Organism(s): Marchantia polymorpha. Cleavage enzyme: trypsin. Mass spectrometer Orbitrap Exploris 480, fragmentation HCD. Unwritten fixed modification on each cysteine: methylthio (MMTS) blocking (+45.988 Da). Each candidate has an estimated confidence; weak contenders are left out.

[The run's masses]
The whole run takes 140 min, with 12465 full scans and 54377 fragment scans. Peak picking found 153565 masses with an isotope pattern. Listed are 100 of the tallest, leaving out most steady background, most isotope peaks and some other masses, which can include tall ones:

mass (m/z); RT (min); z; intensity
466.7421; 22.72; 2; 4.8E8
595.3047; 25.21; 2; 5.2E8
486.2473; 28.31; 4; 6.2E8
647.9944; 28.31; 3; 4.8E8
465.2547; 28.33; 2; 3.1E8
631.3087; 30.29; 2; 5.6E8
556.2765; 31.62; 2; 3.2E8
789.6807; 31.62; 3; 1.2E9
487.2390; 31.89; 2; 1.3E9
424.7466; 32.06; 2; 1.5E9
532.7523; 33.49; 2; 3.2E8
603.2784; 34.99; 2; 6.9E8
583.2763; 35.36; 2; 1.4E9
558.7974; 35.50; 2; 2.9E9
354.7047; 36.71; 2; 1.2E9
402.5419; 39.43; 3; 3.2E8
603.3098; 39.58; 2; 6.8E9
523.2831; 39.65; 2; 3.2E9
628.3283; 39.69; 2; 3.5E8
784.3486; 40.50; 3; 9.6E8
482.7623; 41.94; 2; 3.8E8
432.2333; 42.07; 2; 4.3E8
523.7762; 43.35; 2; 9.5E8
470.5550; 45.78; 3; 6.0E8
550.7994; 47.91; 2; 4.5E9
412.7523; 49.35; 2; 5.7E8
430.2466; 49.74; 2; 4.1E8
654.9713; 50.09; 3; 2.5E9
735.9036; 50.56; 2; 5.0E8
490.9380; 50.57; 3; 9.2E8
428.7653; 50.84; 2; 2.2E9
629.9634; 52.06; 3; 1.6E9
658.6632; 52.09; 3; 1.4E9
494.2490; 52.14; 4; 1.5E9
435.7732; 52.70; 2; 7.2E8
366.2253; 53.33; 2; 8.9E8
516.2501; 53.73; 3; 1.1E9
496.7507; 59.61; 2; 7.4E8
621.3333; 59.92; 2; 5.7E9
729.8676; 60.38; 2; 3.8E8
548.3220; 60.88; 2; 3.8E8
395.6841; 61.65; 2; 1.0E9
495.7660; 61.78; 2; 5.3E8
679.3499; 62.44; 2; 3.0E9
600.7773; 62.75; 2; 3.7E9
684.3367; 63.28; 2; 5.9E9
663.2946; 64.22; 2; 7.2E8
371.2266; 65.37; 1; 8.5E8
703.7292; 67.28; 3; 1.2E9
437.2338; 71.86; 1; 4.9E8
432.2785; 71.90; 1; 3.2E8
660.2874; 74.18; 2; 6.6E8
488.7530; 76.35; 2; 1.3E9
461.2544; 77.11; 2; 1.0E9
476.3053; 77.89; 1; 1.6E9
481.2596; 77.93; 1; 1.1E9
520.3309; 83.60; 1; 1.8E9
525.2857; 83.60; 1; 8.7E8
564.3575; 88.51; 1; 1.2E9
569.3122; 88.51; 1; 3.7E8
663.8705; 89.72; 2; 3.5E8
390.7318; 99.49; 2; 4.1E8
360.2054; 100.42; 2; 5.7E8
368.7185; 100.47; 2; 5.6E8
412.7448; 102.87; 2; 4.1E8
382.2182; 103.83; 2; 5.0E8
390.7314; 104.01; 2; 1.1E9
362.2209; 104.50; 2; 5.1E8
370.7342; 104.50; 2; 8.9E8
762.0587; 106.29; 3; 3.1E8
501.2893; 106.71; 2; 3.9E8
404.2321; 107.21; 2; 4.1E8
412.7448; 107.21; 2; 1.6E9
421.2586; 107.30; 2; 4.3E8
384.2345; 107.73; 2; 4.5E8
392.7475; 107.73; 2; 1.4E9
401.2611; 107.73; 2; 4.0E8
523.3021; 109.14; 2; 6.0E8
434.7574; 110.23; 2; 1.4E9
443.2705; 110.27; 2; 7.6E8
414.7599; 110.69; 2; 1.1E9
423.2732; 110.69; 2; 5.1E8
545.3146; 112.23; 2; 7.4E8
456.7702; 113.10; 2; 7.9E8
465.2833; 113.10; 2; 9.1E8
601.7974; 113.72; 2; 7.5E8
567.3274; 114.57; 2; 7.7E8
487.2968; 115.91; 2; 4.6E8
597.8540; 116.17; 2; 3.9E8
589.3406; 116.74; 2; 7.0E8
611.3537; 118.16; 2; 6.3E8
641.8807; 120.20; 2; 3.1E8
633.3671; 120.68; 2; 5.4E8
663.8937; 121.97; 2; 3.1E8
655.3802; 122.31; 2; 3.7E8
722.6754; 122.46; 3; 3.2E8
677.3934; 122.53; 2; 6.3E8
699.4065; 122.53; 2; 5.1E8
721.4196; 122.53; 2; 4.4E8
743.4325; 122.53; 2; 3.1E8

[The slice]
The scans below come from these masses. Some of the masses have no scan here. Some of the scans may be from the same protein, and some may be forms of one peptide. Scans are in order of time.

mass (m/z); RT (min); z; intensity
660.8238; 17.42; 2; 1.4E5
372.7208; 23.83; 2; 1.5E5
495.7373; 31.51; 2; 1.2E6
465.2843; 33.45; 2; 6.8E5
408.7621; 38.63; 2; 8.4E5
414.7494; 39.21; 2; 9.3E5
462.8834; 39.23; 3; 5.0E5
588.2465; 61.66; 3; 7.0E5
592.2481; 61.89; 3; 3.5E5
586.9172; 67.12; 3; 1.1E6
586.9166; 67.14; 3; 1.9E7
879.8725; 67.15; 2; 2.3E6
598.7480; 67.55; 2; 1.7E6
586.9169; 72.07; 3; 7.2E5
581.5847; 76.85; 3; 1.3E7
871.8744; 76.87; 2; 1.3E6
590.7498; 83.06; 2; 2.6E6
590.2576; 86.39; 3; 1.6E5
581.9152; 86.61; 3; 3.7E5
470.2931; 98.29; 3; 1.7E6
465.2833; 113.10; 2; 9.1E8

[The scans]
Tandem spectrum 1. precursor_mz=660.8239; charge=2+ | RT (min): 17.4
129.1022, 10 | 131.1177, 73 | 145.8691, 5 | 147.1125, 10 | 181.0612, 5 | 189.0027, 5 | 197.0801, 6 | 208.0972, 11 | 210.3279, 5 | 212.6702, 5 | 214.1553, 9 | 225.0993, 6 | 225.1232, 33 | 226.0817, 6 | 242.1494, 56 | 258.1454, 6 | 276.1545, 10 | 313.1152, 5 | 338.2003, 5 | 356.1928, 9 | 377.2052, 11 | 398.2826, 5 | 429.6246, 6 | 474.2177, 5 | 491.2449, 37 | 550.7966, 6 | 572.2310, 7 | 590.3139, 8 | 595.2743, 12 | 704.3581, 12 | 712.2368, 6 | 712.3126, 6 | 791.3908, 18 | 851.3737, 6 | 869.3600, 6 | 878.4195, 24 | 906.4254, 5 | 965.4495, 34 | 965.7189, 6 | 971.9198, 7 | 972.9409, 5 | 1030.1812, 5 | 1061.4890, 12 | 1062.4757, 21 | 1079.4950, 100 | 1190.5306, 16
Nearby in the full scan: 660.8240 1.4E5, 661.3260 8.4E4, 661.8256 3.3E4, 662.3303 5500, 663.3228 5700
Ion assignments: 147.1125: y1+, 276.1545: y2+, 377.2052: y3+, 491.2449: y4+, 590.3139: y5+, 704.3581: y6+, 791.3908: y7+, 878.4195: y8+, 965.4495: y9+, 1079.4950: y10+, 242.1494: b2+, 356.1928: b3+, 129.1022: y1-H2O+, 258.1454: y2-H2O+, 474.2177: y4-NH3+, 1061.4890: y10-H2O+, 1062.4757: y10-NH3+, 1190.5306: y11-NH3+, 595.2743: y11-H2O++, 225.1232: b2-NH3+, 214.1553: a2+
Leading candidate: LQNSSSNVNTEK
Est. probability: 0.99
Other possibilities: -
From: Nucleolar 27S pre-rRNA processing Urb2/Npa2 C-terminal domain-containing protein (Mp_3g19910, A0AAF6B2Q7)

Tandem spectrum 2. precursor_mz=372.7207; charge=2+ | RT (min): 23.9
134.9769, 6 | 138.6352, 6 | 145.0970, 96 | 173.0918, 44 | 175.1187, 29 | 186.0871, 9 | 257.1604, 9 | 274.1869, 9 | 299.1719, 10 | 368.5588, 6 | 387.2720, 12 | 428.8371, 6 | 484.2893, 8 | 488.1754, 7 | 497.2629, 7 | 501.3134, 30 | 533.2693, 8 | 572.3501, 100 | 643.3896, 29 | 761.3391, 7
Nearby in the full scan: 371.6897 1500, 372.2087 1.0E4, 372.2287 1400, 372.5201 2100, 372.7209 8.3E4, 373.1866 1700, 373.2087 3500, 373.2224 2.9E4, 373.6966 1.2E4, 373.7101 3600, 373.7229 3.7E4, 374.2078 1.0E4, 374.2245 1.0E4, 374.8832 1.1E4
Ion assignments: 175.1187: y1+, 274.1869: y2+, 387.2720: y3+, 501.3134: y4+, 572.3501: y5+, 643.3896: y6+, 173.0918: b2+, 257.1604: y2-NH3+, 484.2893: y4-NH3+, 145.0970: a2+, 186.0871: internal AN, 299.1719: internal ANI
Leading candidate: TAANIVR
Est. probability: 0.99
Other possibilities: -
From: Proteasome subunit beta (AXG93_1772s1000, A0A176WGP5)

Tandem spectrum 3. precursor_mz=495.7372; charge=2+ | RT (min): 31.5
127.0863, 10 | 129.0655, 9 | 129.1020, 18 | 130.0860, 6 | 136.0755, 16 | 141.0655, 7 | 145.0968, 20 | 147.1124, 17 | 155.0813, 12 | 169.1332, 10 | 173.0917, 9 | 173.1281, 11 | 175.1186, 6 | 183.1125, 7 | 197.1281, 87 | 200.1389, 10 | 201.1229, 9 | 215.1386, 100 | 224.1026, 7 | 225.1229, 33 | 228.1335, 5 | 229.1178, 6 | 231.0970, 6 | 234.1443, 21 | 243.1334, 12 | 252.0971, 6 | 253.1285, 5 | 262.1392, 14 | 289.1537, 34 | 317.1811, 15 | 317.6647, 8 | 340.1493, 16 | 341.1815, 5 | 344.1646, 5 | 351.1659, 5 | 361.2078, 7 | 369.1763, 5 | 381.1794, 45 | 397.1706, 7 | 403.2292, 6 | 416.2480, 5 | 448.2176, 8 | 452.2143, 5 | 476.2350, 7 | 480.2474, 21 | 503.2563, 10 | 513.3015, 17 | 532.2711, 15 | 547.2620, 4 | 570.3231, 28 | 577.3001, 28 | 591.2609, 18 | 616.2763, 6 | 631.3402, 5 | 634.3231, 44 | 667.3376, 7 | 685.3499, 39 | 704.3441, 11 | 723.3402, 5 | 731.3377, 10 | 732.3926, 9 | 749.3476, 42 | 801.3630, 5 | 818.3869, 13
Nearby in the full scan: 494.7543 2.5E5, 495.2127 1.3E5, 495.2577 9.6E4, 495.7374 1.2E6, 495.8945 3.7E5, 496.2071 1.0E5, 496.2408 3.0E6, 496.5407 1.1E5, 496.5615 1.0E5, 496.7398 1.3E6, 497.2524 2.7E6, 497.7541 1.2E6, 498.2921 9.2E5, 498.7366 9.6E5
Ion assignments: 147.1124: y1+, 262.1392: y2+, 361.2078: y3+, 476.2350: y4+, 591.2609: y5+, 704.3441: y6+, 818.3869: y7+, 173.0917: b2+, 129.1020: y1-H2O+, 130.0860: y1-NH3+, 344.1646: y6-NH3++, 801.3630: y7-NH3+, 155.0813: b2-H2O+, 145.0968: a2+
Leading candidate: ATNIDDVDK
Est. probability: 0.90
Other possibilities: -
From: Uncharacterized protein (AXG93_763s1000, A0A176WPL4)

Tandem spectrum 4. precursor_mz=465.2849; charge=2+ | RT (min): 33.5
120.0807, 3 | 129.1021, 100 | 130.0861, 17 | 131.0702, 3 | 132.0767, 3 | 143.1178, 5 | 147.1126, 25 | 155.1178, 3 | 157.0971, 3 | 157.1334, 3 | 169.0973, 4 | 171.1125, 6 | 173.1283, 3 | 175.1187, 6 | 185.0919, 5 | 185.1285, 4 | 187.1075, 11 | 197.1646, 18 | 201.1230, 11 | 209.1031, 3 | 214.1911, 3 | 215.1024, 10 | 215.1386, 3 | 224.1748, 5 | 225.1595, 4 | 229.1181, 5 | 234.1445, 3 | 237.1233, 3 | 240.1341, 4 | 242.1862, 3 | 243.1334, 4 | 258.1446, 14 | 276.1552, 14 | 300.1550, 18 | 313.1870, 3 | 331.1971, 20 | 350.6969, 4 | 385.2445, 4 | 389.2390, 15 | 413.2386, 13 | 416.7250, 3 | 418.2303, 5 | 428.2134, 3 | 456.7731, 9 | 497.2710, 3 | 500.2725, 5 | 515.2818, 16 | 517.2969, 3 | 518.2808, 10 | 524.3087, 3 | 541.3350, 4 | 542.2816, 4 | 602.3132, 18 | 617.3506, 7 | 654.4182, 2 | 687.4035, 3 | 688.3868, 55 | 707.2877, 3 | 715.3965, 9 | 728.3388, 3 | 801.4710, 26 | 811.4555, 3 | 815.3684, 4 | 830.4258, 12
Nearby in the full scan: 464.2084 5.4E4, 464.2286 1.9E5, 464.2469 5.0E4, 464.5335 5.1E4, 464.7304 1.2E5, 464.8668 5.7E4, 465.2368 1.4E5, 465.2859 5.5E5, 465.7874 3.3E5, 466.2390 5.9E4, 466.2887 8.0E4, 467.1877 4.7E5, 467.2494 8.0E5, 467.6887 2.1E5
Ion assignments: 147.1126: y1+, 276.1552: y2+, 389.2390: y3+, 518.2808: y4+, 617.3506: y5+, 688.3868: y6+, 801.4710: y7+, 242.1862: b2+, 541.3350: b5+, 654.4182: b6+, 129.1021: y1-H2O+, 130.0861: y1-NH3+, 258.1446: y2-H2O+, 500.2725: y4-H2O+, 224.1748: b2-H2O+, 225.1595: b2-NH3+, 524.3087: b5-NH3+, 214.1911: a2+, 456.7731: precursor-NH3++, 300.1550: internal AVE, 413.2386: internal IAVE
Leading candidate: KIAVEIEK
Est. probability: 0.99
Other possibilities: -
From: Uncharacterized protein (AXG93_763s1000, A0A176WPL4)

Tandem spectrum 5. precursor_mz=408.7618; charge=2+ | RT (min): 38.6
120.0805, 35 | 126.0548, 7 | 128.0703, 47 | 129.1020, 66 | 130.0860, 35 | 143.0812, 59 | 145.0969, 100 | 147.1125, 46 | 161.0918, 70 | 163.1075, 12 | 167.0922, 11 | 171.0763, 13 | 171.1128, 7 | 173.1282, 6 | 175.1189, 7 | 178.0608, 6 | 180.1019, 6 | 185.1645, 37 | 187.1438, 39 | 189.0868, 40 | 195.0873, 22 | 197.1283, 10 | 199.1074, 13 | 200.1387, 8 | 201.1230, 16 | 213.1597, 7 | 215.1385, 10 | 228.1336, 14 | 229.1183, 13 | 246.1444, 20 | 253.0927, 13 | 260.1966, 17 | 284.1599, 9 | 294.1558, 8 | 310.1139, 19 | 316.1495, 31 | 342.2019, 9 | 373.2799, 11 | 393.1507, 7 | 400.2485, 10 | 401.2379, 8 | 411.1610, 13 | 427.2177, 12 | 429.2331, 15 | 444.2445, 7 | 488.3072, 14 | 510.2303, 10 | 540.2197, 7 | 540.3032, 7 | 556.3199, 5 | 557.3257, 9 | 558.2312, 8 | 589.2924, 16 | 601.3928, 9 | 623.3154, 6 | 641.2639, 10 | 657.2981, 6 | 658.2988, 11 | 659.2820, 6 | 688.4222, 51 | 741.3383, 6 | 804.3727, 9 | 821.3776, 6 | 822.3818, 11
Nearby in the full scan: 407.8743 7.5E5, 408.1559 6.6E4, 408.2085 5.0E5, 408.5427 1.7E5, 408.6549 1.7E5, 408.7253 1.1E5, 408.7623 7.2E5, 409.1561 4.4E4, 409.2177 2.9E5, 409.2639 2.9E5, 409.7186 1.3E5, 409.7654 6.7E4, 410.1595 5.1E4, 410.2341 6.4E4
Ion assignments: 147.1125: y1+, 260.1966: y2+, 373.2799: y3+, 488.3072: y4+, 601.3928: y5+, 688.4222: y6+, 444.2445: b4+, 557.3257: b5+, 129.1020: y1-H2O+, 130.0860: y1-NH3+, 199.1074: b2-NH3+, 427.2177: b4-NH3+, 540.3032: b5-NH3+, 400.2485: precursor-NH3++, 316.1495: internal SID, 342.2019: internal IDL, 429.2331: internal SIDL
Leading candidate: KSIDLLK
Est. probability: 0.99
Other possibilities: -
From: Eukaryotic translation initiation factor 5B (AXG93_4242s1090, A0A176VVP8)

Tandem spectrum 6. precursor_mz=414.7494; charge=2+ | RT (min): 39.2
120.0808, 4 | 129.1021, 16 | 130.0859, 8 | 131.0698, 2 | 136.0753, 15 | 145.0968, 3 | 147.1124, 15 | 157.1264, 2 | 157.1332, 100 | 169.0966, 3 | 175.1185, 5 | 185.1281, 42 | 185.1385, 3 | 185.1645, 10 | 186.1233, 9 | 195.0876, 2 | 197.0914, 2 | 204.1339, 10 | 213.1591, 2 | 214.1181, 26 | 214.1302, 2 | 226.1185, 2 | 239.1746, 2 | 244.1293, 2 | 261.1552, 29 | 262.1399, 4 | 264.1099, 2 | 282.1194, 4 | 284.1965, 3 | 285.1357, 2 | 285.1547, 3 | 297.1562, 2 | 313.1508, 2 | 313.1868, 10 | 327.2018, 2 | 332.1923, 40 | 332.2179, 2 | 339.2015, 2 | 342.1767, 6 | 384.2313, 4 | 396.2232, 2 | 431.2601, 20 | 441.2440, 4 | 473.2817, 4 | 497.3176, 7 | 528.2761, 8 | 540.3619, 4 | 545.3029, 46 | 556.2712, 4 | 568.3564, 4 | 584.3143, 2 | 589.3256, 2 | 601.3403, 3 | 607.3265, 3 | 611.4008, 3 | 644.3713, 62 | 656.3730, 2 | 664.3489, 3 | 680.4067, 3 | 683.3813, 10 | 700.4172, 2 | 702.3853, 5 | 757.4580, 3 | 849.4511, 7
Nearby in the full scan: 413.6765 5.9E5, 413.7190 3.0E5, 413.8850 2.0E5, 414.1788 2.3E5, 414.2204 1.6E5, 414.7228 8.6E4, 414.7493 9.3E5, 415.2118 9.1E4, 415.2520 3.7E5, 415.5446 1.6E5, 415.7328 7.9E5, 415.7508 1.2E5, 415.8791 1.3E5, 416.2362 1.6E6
Ion assignments: 147.1124: y1+, 204.1339: y2+, 261.1552: y3+, 332.1923: y4+, 431.2601: y5+, 545.3029: y6+, 644.3713: y7+, 757.4580: y8+, 185.1281: b2+, 284.1965: b3+, 129.1021: y1-H2O+, 130.0859: y1-NH3+, 186.1233: y2-H2O+, 244.1293: y3-NH3+, 528.2761: y6-NH3+, 157.1332: a2+, 185.1645: internal LV-CO, 213.1591: internal LV, 214.1181: internal VN, 285.1547: internal NVA, 313.1868: internal VNV, 327.2018: internal LVN, 342.1767: internal NVAG
Leading candidate: ALVNVAGGK
Est. probability: 0.99
Other possibilities: -
From: Uncharacterized protein (AXG93_2601s1110, A0A176VV60)
Probable co-eluting peptide: LSGHFTQGQLR, charge 3, m/z 415.22; its peaks: 175.1185: y1+, 473.2817: y4+, 601.3403: y5+, 702.3853: y6+, 849.4511: y7+

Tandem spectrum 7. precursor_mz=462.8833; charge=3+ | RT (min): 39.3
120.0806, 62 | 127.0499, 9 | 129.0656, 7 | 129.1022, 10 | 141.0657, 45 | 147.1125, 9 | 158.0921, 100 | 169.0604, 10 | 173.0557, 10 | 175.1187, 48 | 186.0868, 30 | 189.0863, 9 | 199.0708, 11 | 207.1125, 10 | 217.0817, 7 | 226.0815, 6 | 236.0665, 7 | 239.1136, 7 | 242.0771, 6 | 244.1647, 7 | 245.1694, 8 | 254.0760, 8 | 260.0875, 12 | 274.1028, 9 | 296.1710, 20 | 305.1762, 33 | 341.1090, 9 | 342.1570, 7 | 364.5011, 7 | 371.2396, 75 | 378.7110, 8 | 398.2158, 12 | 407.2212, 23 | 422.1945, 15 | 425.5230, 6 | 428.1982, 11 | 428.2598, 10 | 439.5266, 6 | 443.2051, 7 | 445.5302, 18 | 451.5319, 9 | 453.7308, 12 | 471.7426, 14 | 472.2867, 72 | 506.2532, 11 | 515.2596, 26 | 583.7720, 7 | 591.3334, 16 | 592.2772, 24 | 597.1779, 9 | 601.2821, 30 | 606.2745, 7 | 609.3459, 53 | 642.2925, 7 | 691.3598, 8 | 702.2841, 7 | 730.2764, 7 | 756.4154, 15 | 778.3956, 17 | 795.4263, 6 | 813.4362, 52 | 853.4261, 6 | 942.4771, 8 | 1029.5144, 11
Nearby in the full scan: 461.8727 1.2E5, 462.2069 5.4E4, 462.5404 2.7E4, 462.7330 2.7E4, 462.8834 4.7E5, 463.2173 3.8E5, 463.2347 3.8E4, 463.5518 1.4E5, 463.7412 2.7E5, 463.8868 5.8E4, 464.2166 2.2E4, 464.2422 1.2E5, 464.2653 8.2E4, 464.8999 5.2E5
Ion assignments: 175.1187: y1+, 371.2396: y3+, 472.2867: y4+, 609.3459: y5+, 305.1762: y5++, 756.4154: y6+, 378.7110: y6++, 813.4362: y7+, 407.2212: y7++, 942.4771: y8+, 471.7426: y8++, 1029.5144: y9+, 515.2596: y9++, 601.2821: y11++, 186.0868: b2+, 591.3334: y5-H2O+, 296.1710: y5-H2O++, 795.4263: y7-H2O+, 398.2158: y7-H2O++, 506.2532: y9-H2O++, 592.2772: y11-H2O++, 169.0604: b2-NH3+, 226.0815: b3-NH3+, 341.1090: b4-NH3+, 158.0921: a2+, 129.0656: internal AG, 173.0557: internal GD, 189.0863: internal SE-CO, 199.0708: internal SE-H2O, 217.0817: internal SE, 239.1136: internal HT, 242.0771: internal GDS-H2O, 260.0875: internal GDS, 274.1028: internal SEG, 342.1570: internal GFH, 443.2051: internal GFHT, 120.0806: imm(F)
Leading candidate: NAGDSEGFHTPVR
Est. probability: 0.99
Other possibilities: -
From: Nucleolar 27S pre-rRNA processing Urb2/Npa2 C-terminal domain-containing protein (Mp_3g19910, A0AAF6B2Q7)

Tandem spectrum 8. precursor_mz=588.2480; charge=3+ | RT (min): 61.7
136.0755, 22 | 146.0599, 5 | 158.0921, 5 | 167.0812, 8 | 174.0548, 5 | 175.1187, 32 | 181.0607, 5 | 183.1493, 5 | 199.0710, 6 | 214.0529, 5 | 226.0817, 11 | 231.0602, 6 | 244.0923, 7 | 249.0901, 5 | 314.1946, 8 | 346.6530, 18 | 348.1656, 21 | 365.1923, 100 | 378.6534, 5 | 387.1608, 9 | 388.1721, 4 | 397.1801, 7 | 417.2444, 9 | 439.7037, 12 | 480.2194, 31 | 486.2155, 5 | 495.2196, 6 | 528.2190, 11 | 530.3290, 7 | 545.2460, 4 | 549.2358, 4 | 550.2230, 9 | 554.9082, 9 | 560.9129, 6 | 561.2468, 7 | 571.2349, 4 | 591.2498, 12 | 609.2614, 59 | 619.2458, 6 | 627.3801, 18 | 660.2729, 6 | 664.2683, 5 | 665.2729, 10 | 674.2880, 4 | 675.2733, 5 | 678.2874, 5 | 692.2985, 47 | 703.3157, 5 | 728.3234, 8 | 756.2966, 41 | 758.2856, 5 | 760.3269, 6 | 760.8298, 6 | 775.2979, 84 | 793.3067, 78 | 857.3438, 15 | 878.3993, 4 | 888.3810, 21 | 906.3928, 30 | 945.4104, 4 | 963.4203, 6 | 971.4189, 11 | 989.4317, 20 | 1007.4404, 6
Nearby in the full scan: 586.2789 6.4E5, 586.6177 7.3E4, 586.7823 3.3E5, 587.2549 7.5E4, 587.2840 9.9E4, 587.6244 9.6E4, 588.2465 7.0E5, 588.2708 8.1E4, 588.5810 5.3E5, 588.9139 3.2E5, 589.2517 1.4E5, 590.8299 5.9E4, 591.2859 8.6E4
Ion assignments: 175.1187: y1+, 365.1923: y2+, 480.2194: y3+, 609.2614: y4+, 756.2966: y5+, 378.6534: y5++, 857.3438: y6+, 760.3269: y11++, 244.0923: b2+, 678.2874: b5+, 793.3067: b6+, 906.3928: b7+, 1007.4404: b8+, 158.0921: y1-NH3+, 348.1656: y2-NH3+, 591.2498: y4-H2O+, 692.2985: y5-CH4SO+, 346.6530: y5-CH4SO++, 728.3234: y11-CH4SO++, 226.0817: b2-H2O+, 545.2460: b4-H2O+, 660.2729: b5-H2O+, 775.2979: b6-H2O+, 888.3810: b7-H2O+, 989.4317: b8-H2O+, 495.2196: b8-H2O++, 878.3993: a7+, 231.0602: internal DD, 249.0901: internal TM(ox), 387.1608: internal RDD, 550.2230: internal YRDD, 136.0755: imm(Y), 760.8298: y11++ isotope
Leading candidate: ENYRDDLTM(ox)EDW(kyn)R
Est. probability: 0.90
Other possibilities: -
From: Eukaryotic translation initiation factor 5B (AXG93_4242s1090, A0A176VVP8)

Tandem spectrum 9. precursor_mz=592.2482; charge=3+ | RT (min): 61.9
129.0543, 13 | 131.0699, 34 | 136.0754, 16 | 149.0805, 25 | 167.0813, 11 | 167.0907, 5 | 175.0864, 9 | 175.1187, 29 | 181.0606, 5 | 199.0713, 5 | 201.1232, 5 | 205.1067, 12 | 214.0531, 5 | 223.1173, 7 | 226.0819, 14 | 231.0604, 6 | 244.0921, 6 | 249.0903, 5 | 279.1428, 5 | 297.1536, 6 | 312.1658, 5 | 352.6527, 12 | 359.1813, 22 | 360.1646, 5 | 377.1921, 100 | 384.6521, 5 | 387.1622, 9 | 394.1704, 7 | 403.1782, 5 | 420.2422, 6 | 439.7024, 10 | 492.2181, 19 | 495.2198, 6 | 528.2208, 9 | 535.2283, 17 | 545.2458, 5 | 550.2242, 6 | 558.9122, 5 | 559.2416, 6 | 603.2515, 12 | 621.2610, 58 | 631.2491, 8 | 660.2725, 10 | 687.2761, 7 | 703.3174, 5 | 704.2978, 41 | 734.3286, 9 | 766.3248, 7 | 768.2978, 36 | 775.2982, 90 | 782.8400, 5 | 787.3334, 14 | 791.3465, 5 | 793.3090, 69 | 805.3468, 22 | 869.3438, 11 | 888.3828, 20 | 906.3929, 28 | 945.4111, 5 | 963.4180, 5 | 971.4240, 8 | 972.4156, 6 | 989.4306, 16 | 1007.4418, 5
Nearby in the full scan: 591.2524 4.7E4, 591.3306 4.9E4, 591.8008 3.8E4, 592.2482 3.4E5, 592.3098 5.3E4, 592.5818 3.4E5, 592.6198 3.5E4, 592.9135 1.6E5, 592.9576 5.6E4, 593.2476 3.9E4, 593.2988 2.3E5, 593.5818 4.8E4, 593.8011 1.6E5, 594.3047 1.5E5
Against scan 8, the neutral mass is about 12.00 Da heavier. Recurring here: scan 8's b2+, b6+, b7+, b8+ and y1+. Shifted by that mass, divided by the ion's charge: scan 8's y2+ to 377.1921, y3+ to 492.2181, y4+ to 621.2610, y5+ to 768.2978, y5++ to 384.6521.
Ion assignments: 175.1187: y1+, 377.1921: y2+, 492.2181: y3+, 621.2610: y4+, 768.2978: y5+, 384.6521: y5++, 869.3438: y6+, 766.3248: y11++, 244.0921: b2+, 793.3090: b6+, 906.3929: b7+, 1007.4418: b8+, 359.1813: y2-H2O+, 360.1646: y2-NH3+, 603.2515: y4-H2O+, 704.2978: y5-CH4SO+, 352.6527: y5-CH4SO++, 805.3468: y6-CH4SO+, 734.3286: y11-CH4SO++, 226.0819: b2-H2O+, 545.2458: b4-H2O+, 660.2725: b5-H2O+, 775.2982: b6-H2O+, 888.3828: b7-H2O+, 989.4306: b8-H2O+, 495.2198: b8-H2O++, 231.0604: internal DD, 249.0903: internal TM(ox), 387.1622: internal RDD, 550.2242: internal YRDD, 136.0754: imm(Y)
Leading candidate: ENYRDDLTM(ox)EDW(ox)R
Est. probability: 0.90
Other possibilities: -
From: Eukaryotic translation initiation factor 5B (AXG93_4242s1090, A0A176VVP8)

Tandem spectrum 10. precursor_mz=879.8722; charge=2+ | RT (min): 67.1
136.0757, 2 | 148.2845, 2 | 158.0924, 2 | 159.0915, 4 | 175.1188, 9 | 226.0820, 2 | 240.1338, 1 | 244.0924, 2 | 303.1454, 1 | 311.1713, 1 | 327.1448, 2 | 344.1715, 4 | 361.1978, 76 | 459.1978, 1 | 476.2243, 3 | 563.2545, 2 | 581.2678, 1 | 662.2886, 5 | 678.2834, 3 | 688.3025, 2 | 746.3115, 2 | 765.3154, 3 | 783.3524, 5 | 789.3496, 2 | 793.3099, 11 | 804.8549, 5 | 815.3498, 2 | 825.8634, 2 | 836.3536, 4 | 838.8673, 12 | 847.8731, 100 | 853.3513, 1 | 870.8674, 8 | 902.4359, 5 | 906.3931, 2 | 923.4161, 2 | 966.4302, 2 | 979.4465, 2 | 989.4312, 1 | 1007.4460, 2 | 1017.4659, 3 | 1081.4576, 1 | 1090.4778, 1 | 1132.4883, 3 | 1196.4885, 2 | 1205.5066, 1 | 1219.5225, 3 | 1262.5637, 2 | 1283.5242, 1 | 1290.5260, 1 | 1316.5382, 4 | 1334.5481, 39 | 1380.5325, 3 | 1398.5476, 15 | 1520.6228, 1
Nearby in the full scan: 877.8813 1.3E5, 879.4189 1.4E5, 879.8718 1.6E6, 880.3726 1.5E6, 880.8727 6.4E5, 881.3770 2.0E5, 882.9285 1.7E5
Against scan 9, this peptide measures about 15.99 Da lighter. The peaks in common include that scan's b2+, b6+, b7+, b8+ and y1+. Shifted by that mass: that scan's y2+ to 361.1978, y3+ to 476.2243, y6+ to 853.3513.
Ion assignments: 175.1188: y1+, 361.1978: y2+, 476.2243: y3+, 853.3513: y6+, 966.4302: y7+, 1081.4576: y8+, 1196.4885: y9+, 815.3498: y12++, 244.0924: b2+, 563.2545: b4+, 678.2834: b5+, 793.3099: b6+, 906.3931: b7+, 1007.4460: b8+, 1283.5242: b10+, 1398.5476: b11+, 158.0924: y1-NH3+, 344.1715: y2-NH3+, 459.1978: y3-NH3+, 688.3025: y5-CH4SO+, 789.3496: y6-CH4SO+, 902.4359: y7-CH4SO+, 1017.4659: y8-CH4SO+, 1132.4883: y9-CH4SO+, 783.3524: y12-CH4SO++, 226.0820: b2-H2O+, 989.4312: b8-H2O+, 1090.4778: b9-CH4SO+, 1219.5225: b10-CH4SO+, 1334.5481: b11-CH4SO+, 1380.5325: b11-H2O+, 1520.6228: b12-CH4SO+, 765.3154: a6+, 979.4465: a8+, 847.8731: precursor-CH4SO++, 870.8674: precursor-H2O++, 136.0757: imm(Y), 159.0915: imm(W)
Leading candidate: ENYRDDLTM(ox)EDWR
Est. probability: 0.99
Other possibilities: -
From: Eukaryotic translation initiation factor 5B (AXG93_4242s1090, A0A176VVP8)

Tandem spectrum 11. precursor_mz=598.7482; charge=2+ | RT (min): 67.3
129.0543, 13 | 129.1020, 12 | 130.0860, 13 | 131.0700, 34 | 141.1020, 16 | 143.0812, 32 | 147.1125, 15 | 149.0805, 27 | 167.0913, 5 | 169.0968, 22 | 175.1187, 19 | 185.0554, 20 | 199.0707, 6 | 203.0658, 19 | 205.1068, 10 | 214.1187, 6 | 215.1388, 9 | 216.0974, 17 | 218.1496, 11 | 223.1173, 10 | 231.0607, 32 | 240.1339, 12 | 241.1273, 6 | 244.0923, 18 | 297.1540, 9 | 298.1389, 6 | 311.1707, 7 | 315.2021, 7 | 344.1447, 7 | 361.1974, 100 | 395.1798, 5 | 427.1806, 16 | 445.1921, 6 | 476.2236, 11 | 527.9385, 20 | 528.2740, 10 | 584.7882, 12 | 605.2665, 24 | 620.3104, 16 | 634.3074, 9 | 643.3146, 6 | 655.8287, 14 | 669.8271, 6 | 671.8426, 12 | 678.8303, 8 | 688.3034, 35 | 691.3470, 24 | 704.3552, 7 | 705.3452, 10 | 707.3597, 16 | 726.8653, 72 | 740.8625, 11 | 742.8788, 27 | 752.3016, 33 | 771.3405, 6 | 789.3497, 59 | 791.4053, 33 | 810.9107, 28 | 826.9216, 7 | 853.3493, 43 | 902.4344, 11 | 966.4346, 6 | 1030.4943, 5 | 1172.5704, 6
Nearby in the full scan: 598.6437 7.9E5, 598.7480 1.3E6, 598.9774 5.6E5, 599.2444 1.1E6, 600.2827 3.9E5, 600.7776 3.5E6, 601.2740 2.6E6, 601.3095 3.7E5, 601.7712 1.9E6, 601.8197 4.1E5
Against scan 10, the neutral mass is about 562.25 Da lighter. Shared peaks include scan 10's y1+, y2+, y3+, y6+ and y7+. Shifted by that mass: scan 10's b6+ to 231.0607 (b2+ here), b7+ to 344.1447 (b3+ here), b8+ to 445.1921 (b4+ here).
Ion assignments: 175.1187: y1+, 361.1974: y2+, 476.2236: y3+, 605.2665: y4+, 752.3016: y5+, 853.3493: y6+, 427.1806: y6++, 966.4346: y7+, 231.0607: b2+, 344.1447: b3+, 445.1921: b4+, 688.3034: y5-CH4SO+, 789.3497: y6-CH4SO+, 395.1798: y6-CH4SO++, 902.4344: y7-CH4SO+, 203.0658: a2+
Leading candidate: DDLTM(ox)EDWR
Est. probability: 0.99
Other possibilities: -
From: Eukaryotic translation initiation factor 5B (AXG93_4242s1090, A0A176VVP8)

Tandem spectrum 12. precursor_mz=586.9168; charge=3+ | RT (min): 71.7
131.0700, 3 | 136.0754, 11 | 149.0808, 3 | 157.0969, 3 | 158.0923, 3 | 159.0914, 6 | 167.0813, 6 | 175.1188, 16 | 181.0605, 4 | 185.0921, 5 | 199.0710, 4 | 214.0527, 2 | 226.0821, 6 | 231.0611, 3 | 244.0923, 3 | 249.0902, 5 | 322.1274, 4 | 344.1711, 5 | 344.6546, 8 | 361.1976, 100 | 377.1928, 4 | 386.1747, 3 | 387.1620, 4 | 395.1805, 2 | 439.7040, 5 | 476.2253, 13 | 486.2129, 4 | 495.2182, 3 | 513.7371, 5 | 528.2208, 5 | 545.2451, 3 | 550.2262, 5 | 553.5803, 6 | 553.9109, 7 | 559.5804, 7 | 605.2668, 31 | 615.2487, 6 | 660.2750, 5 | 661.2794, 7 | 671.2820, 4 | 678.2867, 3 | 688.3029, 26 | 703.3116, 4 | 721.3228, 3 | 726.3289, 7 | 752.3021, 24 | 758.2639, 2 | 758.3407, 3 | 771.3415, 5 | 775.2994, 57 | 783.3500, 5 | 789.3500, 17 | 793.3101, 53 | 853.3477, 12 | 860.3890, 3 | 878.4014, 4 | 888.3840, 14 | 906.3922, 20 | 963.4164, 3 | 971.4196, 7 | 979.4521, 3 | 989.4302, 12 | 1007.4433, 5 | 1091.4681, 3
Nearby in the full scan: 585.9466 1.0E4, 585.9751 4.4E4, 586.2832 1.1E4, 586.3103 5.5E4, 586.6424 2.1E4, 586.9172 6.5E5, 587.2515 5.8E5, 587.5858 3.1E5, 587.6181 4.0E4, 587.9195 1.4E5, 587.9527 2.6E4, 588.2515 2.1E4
The same neutral mass as scan 10, at another charge, but 5 min later. Recurring here: that scan's b5+, b6+, b7+, b8+, y1+, y2+, y3+ and y6+.
Ion assignments: 175.1188: y1+, 361.1976: y2+, 476.2253: y3+, 605.2668: y4+, 752.3021: y5+, 853.3477: y6+, 244.0923: b2+, 678.2867: b5+, 793.3101: b6+, 906.3922: b7+, 1007.4433: b8+, 158.0923: y1-NH3+, 344.1711: y2-NH3+, 688.3029: y5-CH4SO+, 789.3500: y6-CH4SO+, 226.0821: b2-H2O+, 545.2451: b4-H2O+, 660.2750: b5-H2O+, 775.2994: b6-H2O+, 888.3840: b7-H2O+, 989.4302: b8-H2O+, 495.2182: b8-H2O++, 878.4014: a7+, 979.4521: a8+, 231.0611: internal DD, 249.0902: internal TM(ox), 387.1620: internal RDD, 550.2262: internal YRDD, 136.0754: imm(Y), 159.0914: imm(W)
Leading candidate: ENYRDDLTM(ox)EDWR
Est. probability: 0.99
Other possibilities: -
From: Eukaryotic translation initiation factor 5B (AXG93_4242s1090, A0A176VVP8)

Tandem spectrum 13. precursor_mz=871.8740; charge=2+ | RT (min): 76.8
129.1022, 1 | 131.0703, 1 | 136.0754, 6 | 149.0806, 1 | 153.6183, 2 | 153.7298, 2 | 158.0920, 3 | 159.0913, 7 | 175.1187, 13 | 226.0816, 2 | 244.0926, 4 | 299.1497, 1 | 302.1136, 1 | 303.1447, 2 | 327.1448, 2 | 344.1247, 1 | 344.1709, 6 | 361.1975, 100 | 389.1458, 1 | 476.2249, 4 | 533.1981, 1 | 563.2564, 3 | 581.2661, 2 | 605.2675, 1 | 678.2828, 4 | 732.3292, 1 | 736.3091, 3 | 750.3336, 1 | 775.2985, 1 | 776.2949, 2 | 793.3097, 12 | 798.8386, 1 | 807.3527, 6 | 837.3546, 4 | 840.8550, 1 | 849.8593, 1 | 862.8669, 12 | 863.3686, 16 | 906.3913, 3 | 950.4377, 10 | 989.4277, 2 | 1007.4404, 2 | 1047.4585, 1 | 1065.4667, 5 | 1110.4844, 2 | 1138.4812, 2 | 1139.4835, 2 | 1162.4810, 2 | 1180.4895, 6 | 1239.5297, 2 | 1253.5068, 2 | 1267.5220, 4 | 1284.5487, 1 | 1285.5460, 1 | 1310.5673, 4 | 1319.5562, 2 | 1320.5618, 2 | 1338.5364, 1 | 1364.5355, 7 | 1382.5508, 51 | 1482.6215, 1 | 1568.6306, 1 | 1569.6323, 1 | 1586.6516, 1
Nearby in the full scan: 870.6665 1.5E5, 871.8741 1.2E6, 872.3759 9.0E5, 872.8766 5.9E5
Compared with scan 12, this peptide measures about 16.00 Da lighter. Shared peaks include that scan's b5+, b6+, b7+, b8+, y1+, y2+, y3+ and y4+. Moved by the same mass: that scan's y5+ to 736.3091, y6+ to 837.3546.
Ion assignments: 175.1187: y1+, 361.1975: y2+, 476.2249: y3+, 605.2675: y4+, 736.3091: y5+, 837.3546: y6+, 950.4377: y7+, 1065.4667: y8+, 1180.4895: y9+, 750.3336: y11++, 807.3527: y12++, 244.0926: b2+, 563.2564: b4+, 678.2828: b5+, 793.3097: b6+, 906.3913: b7+, 1007.4404: b8+, 1138.4812: b9+, 1267.5220: b10+, 1382.5508: b11+, 1568.6306: b12+, 158.0920: y1-NH3+, 344.1709: y2-NH3+, 1047.4585: y8-H2O+, 1162.4810: y9-H2O+, 1319.5562: y10-NH3+, 1482.6215: y11-NH3+, 798.8386: y12-NH3++, 226.0816: b2-H2O+, 389.1458: b3-H2O+, 775.2985: b6-H2O+, 989.4277: b8-H2O+, 1364.5355: b11-H2O+, 1110.4844: a9+, 1239.5297: a10+, 862.8669: precursor-H2O++, 863.3686: precursor-NH3++, 302.1136: internal DW, 136.0754: imm(Y), 159.0913: imm(W), 1139.4835: b9+ isotope, 1320.5618: y10-NH3+ isotope, 1569.6323: b12+ isotope
Leading candidate: ENYRDDLTMEDWR
Est. probability: 0.99
Other possibilities: -
From: Eukaryotic translation initiation factor 5B (AXG93_4242s1090, A0A176VVP8)

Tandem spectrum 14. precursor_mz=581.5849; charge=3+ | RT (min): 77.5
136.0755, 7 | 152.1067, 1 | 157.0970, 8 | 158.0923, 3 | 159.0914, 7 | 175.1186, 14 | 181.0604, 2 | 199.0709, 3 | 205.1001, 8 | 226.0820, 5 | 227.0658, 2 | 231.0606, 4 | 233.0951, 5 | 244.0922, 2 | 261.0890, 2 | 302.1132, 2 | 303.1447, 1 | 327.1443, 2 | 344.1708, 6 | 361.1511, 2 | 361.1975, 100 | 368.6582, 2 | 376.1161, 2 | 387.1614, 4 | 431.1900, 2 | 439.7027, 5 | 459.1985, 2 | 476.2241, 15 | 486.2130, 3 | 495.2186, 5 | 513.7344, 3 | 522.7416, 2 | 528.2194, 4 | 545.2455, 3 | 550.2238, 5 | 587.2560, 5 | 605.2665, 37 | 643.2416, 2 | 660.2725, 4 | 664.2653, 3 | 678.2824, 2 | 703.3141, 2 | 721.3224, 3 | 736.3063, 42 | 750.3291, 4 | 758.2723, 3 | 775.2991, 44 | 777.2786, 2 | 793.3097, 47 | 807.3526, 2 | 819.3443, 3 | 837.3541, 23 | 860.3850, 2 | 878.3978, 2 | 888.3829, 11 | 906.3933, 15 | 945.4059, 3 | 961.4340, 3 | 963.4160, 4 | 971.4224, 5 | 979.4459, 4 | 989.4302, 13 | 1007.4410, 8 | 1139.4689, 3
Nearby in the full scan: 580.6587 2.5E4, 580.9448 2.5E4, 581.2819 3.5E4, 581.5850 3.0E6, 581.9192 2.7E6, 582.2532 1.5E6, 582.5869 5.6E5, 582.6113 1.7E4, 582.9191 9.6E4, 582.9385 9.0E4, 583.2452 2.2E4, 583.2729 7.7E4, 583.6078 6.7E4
Same neutral mass as scan 13, at another charge. Shared peaks include scan 13's y1+, y2+, y3+, y4+, y5+, y6+, y11++ and y12++.
Ion assignments: 175.1186: y1+, 361.1975: y2+, 476.2241: y3+, 605.2665: y4+, 736.3063: y5+, 368.6582: y5++, 837.3541: y6+, 750.3291: y11++, 807.3526: y12++, 244.0922: b2+, 678.2824: b5+, 793.3097: b6+, 906.3933: b7+, 1007.4410: b8+, 158.0923: y1-NH3+, 344.1708: y2-NH3+, 459.1985: y3-NH3+, 587.2560: y4-H2O+, 819.3443: y6-H2O+, 226.0820: b2-H2O+, 227.0658: b2-NH3+, 545.2455: b4-H2O+, 660.2725: b5-H2O+, 775.2991: b6-H2O+, 888.3829: b7-H2O+, 989.4302: b8-H2O+, 495.2186: b8-H2O++, 878.3978: a7+, 979.4459: a8+, 205.1001: internal TM-CO, 231.0606: internal DD, 233.0951: internal TM, 261.0890: internal ME, 302.1132: internal DW, 376.1161: internal MED, 387.1614: internal RDD, 550.2238: internal YRDD, 136.0755: imm(Y), 159.0914: imm(W)
Leading candidate: ENYRDDLTMEDWR
Est. probability: 0.99
Other possibilities: -
From: Eukaryotic translation initiation factor 5B (AXG93_4242s1090, A0A176VVP8)

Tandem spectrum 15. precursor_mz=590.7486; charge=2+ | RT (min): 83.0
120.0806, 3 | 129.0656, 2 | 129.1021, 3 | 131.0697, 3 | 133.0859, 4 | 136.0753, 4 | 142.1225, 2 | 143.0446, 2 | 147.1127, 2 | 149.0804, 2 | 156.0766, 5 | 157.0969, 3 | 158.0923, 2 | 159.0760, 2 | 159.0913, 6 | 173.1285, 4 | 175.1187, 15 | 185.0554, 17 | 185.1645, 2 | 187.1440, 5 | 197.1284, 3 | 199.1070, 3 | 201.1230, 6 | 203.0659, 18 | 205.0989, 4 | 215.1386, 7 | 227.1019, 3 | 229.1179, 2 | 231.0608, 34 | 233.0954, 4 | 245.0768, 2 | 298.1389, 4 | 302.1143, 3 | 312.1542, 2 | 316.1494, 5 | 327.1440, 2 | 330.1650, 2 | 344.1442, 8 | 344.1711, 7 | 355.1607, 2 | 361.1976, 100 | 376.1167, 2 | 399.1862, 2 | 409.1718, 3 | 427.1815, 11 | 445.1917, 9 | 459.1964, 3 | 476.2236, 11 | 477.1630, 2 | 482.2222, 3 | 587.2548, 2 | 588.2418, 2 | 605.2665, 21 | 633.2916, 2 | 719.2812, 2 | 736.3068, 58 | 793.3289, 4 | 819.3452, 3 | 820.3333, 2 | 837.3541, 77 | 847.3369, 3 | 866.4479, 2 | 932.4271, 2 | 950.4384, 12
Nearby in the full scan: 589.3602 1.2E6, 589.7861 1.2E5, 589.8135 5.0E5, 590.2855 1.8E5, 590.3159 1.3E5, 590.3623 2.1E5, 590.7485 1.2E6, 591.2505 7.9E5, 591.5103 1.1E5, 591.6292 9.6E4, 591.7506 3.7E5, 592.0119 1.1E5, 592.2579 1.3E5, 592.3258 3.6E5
Relative to scan 11, the neutral mass is about 16.00 Da lighter. Shared peaks include that scan's b2+, b3+, b4+, y1+, y2+, y3+ and y4+. Shifted by that mass: that scan's y5+ to 736.3068, y6+ to 837.3541, y7+ to 950.4384.
Ion assignments: 175.1187: y1+, 361.1976: y2+, 476.2236: y3+, 605.2665: y4+, 736.3068: y5+, 837.3541: y6+, 950.4384: y7+, 231.0608: b2+, 344.1442: b3+, 445.1917: b4+, 158.0923: y1-NH3+, 344.1711: y2-NH3+, 459.1964: y3-NH3+, 587.2548: y4-H2O+, 588.2418: y4-NH3+, 719.2812: y5-NH3+, 819.3452: y6-H2O+, 820.3333: y6-NH3+, 932.4271: y7-H2O+, 427.1815: b4-H2O+, 203.0659: a2+, 316.1494: a3+, 187.1440: internal LT-CO, 197.1284: internal LT-H2O, 201.1230: internal DL-CO, 205.0989: internal TM-CO, 215.1386: internal LT, 229.1179: internal DL, 233.0954: internal TM, 245.0768: internal ED, 302.1143: internal DW, 312.1542: internal DLT-H2O, 330.1650: internal DLT, 376.1167: internal MED, 477.1630: internal TMED, 159.0913: imm(W)
Leading candidate: DDLTMEDWR
Est. probability: 0.99
Other possibilities: -
From: Eukaryotic translation initiation factor 5B (AXG93_4242s1090, A0A176VVP8)

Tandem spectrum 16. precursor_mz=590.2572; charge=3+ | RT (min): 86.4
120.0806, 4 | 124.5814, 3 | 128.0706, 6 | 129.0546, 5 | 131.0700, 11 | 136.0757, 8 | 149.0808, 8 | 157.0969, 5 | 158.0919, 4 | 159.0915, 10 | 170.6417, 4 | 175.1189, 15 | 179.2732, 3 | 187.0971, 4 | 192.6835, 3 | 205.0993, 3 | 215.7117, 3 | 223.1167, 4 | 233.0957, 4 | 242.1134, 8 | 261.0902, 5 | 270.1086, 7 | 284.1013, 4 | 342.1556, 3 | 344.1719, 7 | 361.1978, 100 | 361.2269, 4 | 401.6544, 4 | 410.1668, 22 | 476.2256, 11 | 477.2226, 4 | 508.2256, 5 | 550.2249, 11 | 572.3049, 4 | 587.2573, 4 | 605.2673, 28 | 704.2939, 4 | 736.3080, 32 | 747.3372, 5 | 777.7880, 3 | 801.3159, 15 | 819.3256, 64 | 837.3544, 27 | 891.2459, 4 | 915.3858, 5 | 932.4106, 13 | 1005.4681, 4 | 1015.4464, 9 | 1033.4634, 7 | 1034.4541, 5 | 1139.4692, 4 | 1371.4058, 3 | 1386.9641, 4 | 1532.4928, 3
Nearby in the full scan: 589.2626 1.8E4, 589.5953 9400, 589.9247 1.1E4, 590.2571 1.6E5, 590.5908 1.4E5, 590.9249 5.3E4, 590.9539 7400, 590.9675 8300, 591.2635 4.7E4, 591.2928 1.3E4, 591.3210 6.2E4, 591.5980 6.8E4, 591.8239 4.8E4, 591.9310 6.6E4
Against scan 13, the neutral mass is about 26.02 Da heavier. Shared peaks include scan 13's y1+, y2+, y3+, y4+, y5+ and y6+. Moved by the same mass: scan 13's b2+ to 270.1086, b5+ to 704.2939, b6+ to 819.3256, b7+ to 932.4106, b8+ to 1033.4634.
Ion assignments: 175.1189: y1+, 361.1978: y2+, 476.2256: y3+, 605.2673: y4+, 736.3080: y5+, 837.3544: y6+, 270.1086: b2+, 704.2939: b5+, 819.3256: b6+, 410.1668: b6++, 932.4106: b7+, 1033.4634: b8+, 158.0919: y1-NH3+, 344.1719: y2-NH3+, 587.2573: y4-H2O+, 801.3159: b6-H2O+, 401.6544: b6-NH3++, 915.3858: b7-NH3+, 1015.4464: b8-H2O+, 508.2256: b8-H2O++, 128.0706: a1+, 242.1134: a2+, 1005.4681: a8+, 205.0993: internal TM-CO, 233.0957: internal TM, 261.0902: internal ME, 550.2249: internal YRDD, 136.0757: imm(Y), 159.0915: imm(W)
Leading candidate: (+26)-ENYRDDLTMEDWR
Est. probability: 0.85
Other possibilities: -
From: Eukaryotic translation initiation factor 5B (AXG93_4242s1090, A0A176VVP8)

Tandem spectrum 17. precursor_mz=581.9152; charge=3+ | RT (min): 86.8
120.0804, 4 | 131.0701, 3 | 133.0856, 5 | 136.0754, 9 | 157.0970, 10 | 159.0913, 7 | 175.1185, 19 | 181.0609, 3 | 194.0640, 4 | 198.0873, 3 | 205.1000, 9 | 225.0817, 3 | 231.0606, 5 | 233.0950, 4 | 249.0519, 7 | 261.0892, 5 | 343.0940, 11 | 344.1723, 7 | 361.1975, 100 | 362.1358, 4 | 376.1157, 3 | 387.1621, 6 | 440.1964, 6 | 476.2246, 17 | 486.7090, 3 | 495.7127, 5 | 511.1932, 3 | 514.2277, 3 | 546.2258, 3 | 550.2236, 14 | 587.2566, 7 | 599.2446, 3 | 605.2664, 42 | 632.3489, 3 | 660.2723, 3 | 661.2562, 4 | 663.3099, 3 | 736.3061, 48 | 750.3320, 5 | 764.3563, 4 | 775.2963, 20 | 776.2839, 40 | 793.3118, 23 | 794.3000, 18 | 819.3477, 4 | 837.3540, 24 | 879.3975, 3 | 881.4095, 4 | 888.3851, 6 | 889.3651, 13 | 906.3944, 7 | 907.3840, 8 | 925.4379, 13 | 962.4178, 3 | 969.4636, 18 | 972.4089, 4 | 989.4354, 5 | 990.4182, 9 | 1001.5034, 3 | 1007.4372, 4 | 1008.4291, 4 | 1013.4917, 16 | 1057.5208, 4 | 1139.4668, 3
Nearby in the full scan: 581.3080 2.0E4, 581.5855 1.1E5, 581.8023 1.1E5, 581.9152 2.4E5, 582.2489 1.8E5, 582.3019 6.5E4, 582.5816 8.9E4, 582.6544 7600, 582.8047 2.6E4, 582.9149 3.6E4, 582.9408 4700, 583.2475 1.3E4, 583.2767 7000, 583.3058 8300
Ion assignments: 175.1185: y1+, 361.1975: y2+, 476.2246: y3+, 605.2664: y4+, 736.3061: y5+, 837.3540: y6+, 750.3320: y11++, 793.3118: b6+, 906.3944: b7+, 1007.4372: b8+, 344.1723: y2-NH3+, 587.2566: y4-H2O+, 819.3477: y6-H2O+, 546.2258: b4-NH3+, 660.2723: b5-H2O+, 661.2562: b5-NH3+, 775.2963: b6-H2O+, 776.2839: b6-NH3+, 888.3851: b7-H2O+, 889.3651: b7-NH3+, 989.4354: b8-H2O+, 990.4182: b8-NH3+, 495.7127: b8-NH3++, 205.1000: internal TM-CO, 231.0606: internal DD, 233.0950: internal TM, 261.0892: internal ME, 362.1358: internal TME, 376.1157: internal MED, 387.1621: internal RDD, 550.2236: internal YRDD, 136.0754: imm(Y), 159.0913: imm(W)
Leading candidate: ENYRDDLTMEDWR via the M+1 peak
Est. probability: 0.80
Other possibilities: EN(deam)YRDDLTMEDWR 0.10
A deamidated peptide is hard to tell from a heavier isotope of the unmodified one.
From: Eukaryotic translation initiation factor 5B (AXG93_4242s1090, A0A176VVP8)

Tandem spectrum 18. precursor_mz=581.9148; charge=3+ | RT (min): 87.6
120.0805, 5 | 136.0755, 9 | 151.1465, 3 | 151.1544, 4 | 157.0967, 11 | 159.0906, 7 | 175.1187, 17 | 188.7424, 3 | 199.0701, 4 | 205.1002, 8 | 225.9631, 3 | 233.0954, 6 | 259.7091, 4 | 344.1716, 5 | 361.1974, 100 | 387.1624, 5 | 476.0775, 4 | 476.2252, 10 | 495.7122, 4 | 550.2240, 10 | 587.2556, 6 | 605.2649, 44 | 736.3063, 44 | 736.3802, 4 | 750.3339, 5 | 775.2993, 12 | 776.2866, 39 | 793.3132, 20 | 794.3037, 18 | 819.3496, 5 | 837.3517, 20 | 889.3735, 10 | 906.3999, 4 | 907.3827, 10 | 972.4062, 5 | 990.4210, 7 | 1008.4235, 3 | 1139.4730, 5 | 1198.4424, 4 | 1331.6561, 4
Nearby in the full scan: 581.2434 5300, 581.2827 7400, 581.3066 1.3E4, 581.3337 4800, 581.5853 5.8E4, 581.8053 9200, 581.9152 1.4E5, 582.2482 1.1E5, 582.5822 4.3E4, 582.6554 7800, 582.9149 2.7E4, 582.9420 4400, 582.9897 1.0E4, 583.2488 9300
Relative to scan 13, this peptide measures about 0.99 Da heavier. The peaks in common include that scan's y1+, y2+, y3+, y4+, y5+, y6+ and y11++. Shifted by that mass: that scan's b6+ to 794.3037, b7+ to 907.3827, b8+ to 1008.4235, b9+ to 1139.4730.
Ion assignments: 175.1187: y1+, 361.1974: y2+, 476.2252: y3+, 605.2649: y4+, 736.3063: y5+, 837.3517: y6+, 750.3339: y11++, 794.3037: b6+, 907.3827: b7+, 1008.4235: b8+, 1139.4730: b9+, 344.1716: y2-NH3+, 587.2556: y4-H2O+, 819.3496: y6-H2O+, 776.2866: b6-H2O+, 889.3735: b7-H2O+, 990.4210: b8-H2O+, 495.7122: b8-H2O++, 205.1002: internal TM-CO, 233.0954: internal TM, 387.1624: internal RDD, 550.2240: internal N(deam)YRD, 136.0755: imm(Y), 159.0906: imm(W)
Leading candidate: EN(deam)YRDDLTMEDWR
Est. probability: 0.90
Other possibilities: -
From: Eukaryotic translation initiation factor 5B (AXG93_4242s1090, A0A176VVP8)

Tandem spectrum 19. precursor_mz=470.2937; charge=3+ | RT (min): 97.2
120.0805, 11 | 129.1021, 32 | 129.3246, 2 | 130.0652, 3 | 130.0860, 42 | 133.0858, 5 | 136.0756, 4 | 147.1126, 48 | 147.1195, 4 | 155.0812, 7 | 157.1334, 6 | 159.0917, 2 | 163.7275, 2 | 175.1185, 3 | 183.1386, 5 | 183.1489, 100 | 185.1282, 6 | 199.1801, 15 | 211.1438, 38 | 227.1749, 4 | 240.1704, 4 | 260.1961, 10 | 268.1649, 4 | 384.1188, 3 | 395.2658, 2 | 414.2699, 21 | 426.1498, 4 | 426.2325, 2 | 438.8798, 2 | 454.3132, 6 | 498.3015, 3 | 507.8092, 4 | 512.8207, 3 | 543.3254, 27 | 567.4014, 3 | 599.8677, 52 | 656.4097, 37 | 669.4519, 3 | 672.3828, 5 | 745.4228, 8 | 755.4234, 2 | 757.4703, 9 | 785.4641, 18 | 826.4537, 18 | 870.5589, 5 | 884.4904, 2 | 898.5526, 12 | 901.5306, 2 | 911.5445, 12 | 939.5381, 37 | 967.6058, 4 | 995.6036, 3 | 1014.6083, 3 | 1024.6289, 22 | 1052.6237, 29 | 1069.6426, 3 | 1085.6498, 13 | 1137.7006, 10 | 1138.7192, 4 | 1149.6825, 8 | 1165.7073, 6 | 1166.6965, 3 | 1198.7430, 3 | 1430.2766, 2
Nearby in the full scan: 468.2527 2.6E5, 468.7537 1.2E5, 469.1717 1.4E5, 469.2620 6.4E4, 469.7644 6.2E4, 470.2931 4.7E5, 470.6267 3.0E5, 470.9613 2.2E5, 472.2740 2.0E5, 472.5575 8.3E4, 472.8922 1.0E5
Ion assignments: no ion series assigned
Leading candidate: no peptide assigned

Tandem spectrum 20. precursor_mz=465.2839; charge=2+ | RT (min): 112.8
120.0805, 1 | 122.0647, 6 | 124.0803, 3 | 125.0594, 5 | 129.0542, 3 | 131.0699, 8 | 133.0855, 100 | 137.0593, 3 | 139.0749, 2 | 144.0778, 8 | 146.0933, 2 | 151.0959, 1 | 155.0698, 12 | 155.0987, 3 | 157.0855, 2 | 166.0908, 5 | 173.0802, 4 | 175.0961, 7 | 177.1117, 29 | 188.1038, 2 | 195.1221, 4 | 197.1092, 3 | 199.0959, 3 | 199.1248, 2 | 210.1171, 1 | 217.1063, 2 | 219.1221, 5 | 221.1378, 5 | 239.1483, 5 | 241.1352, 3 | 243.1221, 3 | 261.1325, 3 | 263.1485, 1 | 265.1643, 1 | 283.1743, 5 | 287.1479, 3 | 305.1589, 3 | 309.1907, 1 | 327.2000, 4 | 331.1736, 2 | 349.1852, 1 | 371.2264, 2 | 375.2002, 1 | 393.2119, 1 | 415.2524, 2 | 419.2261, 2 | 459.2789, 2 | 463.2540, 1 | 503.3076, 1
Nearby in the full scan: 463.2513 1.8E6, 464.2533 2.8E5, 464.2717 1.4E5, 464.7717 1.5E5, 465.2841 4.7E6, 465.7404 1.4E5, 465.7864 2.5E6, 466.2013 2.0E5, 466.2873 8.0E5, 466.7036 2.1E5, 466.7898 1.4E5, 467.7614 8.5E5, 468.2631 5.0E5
Ion assignments: no ion series assigned
Leading candidate: no reliable match

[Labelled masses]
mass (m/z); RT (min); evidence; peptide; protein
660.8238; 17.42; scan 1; LQNSSSNVNTEK; Nucleolar 27S pre-rRNA processing Urb2/Npa2 C-terminal domain-containing protein (A0AAF6B2Q7)
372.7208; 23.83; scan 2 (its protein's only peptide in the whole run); TAANIVR; Proteasome subunit beta (A0A176WGP5) (rests on one peptide)
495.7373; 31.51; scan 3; ATNIDDVDK; Uncharacterized protein (A0A176WPL4)
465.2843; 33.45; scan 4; KIAVEIEK; Uncharacterized protein (A0A176WPL4)
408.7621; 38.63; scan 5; KSIDLLK; Eukaryotic translation initiation factor 5B (A0A176VVP8)
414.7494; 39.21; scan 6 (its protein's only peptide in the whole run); ALVNVAGGK; Uncharacterized protein (A0A176VV60) (rests on one peptide)
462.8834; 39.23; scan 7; NAGDSEGFHTPVR; Nucleolar 27S pre-rRNA processing Urb2/Npa2 C-terminal domain-containing protein (A0AAF6B2Q7)
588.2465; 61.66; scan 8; ENYRDDLTM(ox)EDW(kyn)R; Eukaryotic translation initiation factor 5B (A0A176VVP8)
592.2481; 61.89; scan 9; ENYRDDLTM(ox)EDW(ox)R; Eukaryotic translation initiation factor 5B (A0A176VVP8)
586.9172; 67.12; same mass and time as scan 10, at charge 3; ENYRDDLTM(ox)EDWR; Eukaryotic translation initiation factor 5B (A0A176VVP8)
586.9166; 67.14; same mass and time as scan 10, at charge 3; ENYRDDLTM(ox)EDWR; Eukaryotic translation initiation factor 5B (A0A176VVP8)
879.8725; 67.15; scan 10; ENYRDDLTM(ox)EDWR; Eukaryotic translation initiation factor 5B (A0A176VVP8)
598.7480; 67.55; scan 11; DDLTM(ox)EDWR; Eukaryotic translation initiation factor 5B (A0A176VVP8)
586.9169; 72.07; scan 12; ENYRDDLTM(ox)EDWR; Eukaryotic translation initiation factor 5B (A0A176VVP8)
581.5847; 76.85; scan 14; ENYRDDLTMEDWR; Eukaryotic translation initiation factor 5B (A0A176VVP8)
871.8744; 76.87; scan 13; ENYRDDLTMEDWR; Eukaryotic translation initiation factor 5B (A0A176VVP8)
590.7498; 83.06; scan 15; DDLTMEDWR; Eukaryotic translation initiation factor 5B (A0A176VVP8)
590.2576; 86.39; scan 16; (+26)-ENYRDDLTMEDWR; Eukaryotic translation initiation factor 5B (A0A176VVP8)
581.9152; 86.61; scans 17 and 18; EN(deam)YRDDLTMEDWR; Eukaryotic translation initiation factor 5B (A0A176VVP8)
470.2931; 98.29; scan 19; unknown; -
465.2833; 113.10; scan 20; likely an ethoxylated polymer, one of a series 44.026 Da apart in neutral mass; -

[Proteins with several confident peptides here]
- Scans 1 and 7: 2 peptides of Nucleolar 27S pre-rRNA processing Urb2/Npa2 C-terminal domain-containing protein (Mp_3g19910, A0AAF6B2Q7). These scans cover residues 34-46 and 537-548 of its 2366 residues.
- Scans 3 and 4: 2 peptides of Uncharacterized protein (AXG93_763s1000, A0A176WPL4). These scans cover residues 39-46 and 116-124 of its 220 residues.
- Scans 5, 8, 9, 10, 11, 12, 13, 14, 15, 16, 17 and 18: 3 peptides of Eukaryotic translation initiation factor 5B (AXG93_4242s1090, A0A176VVP8). These scans cover residues 1505-1524 of its 1601 residues.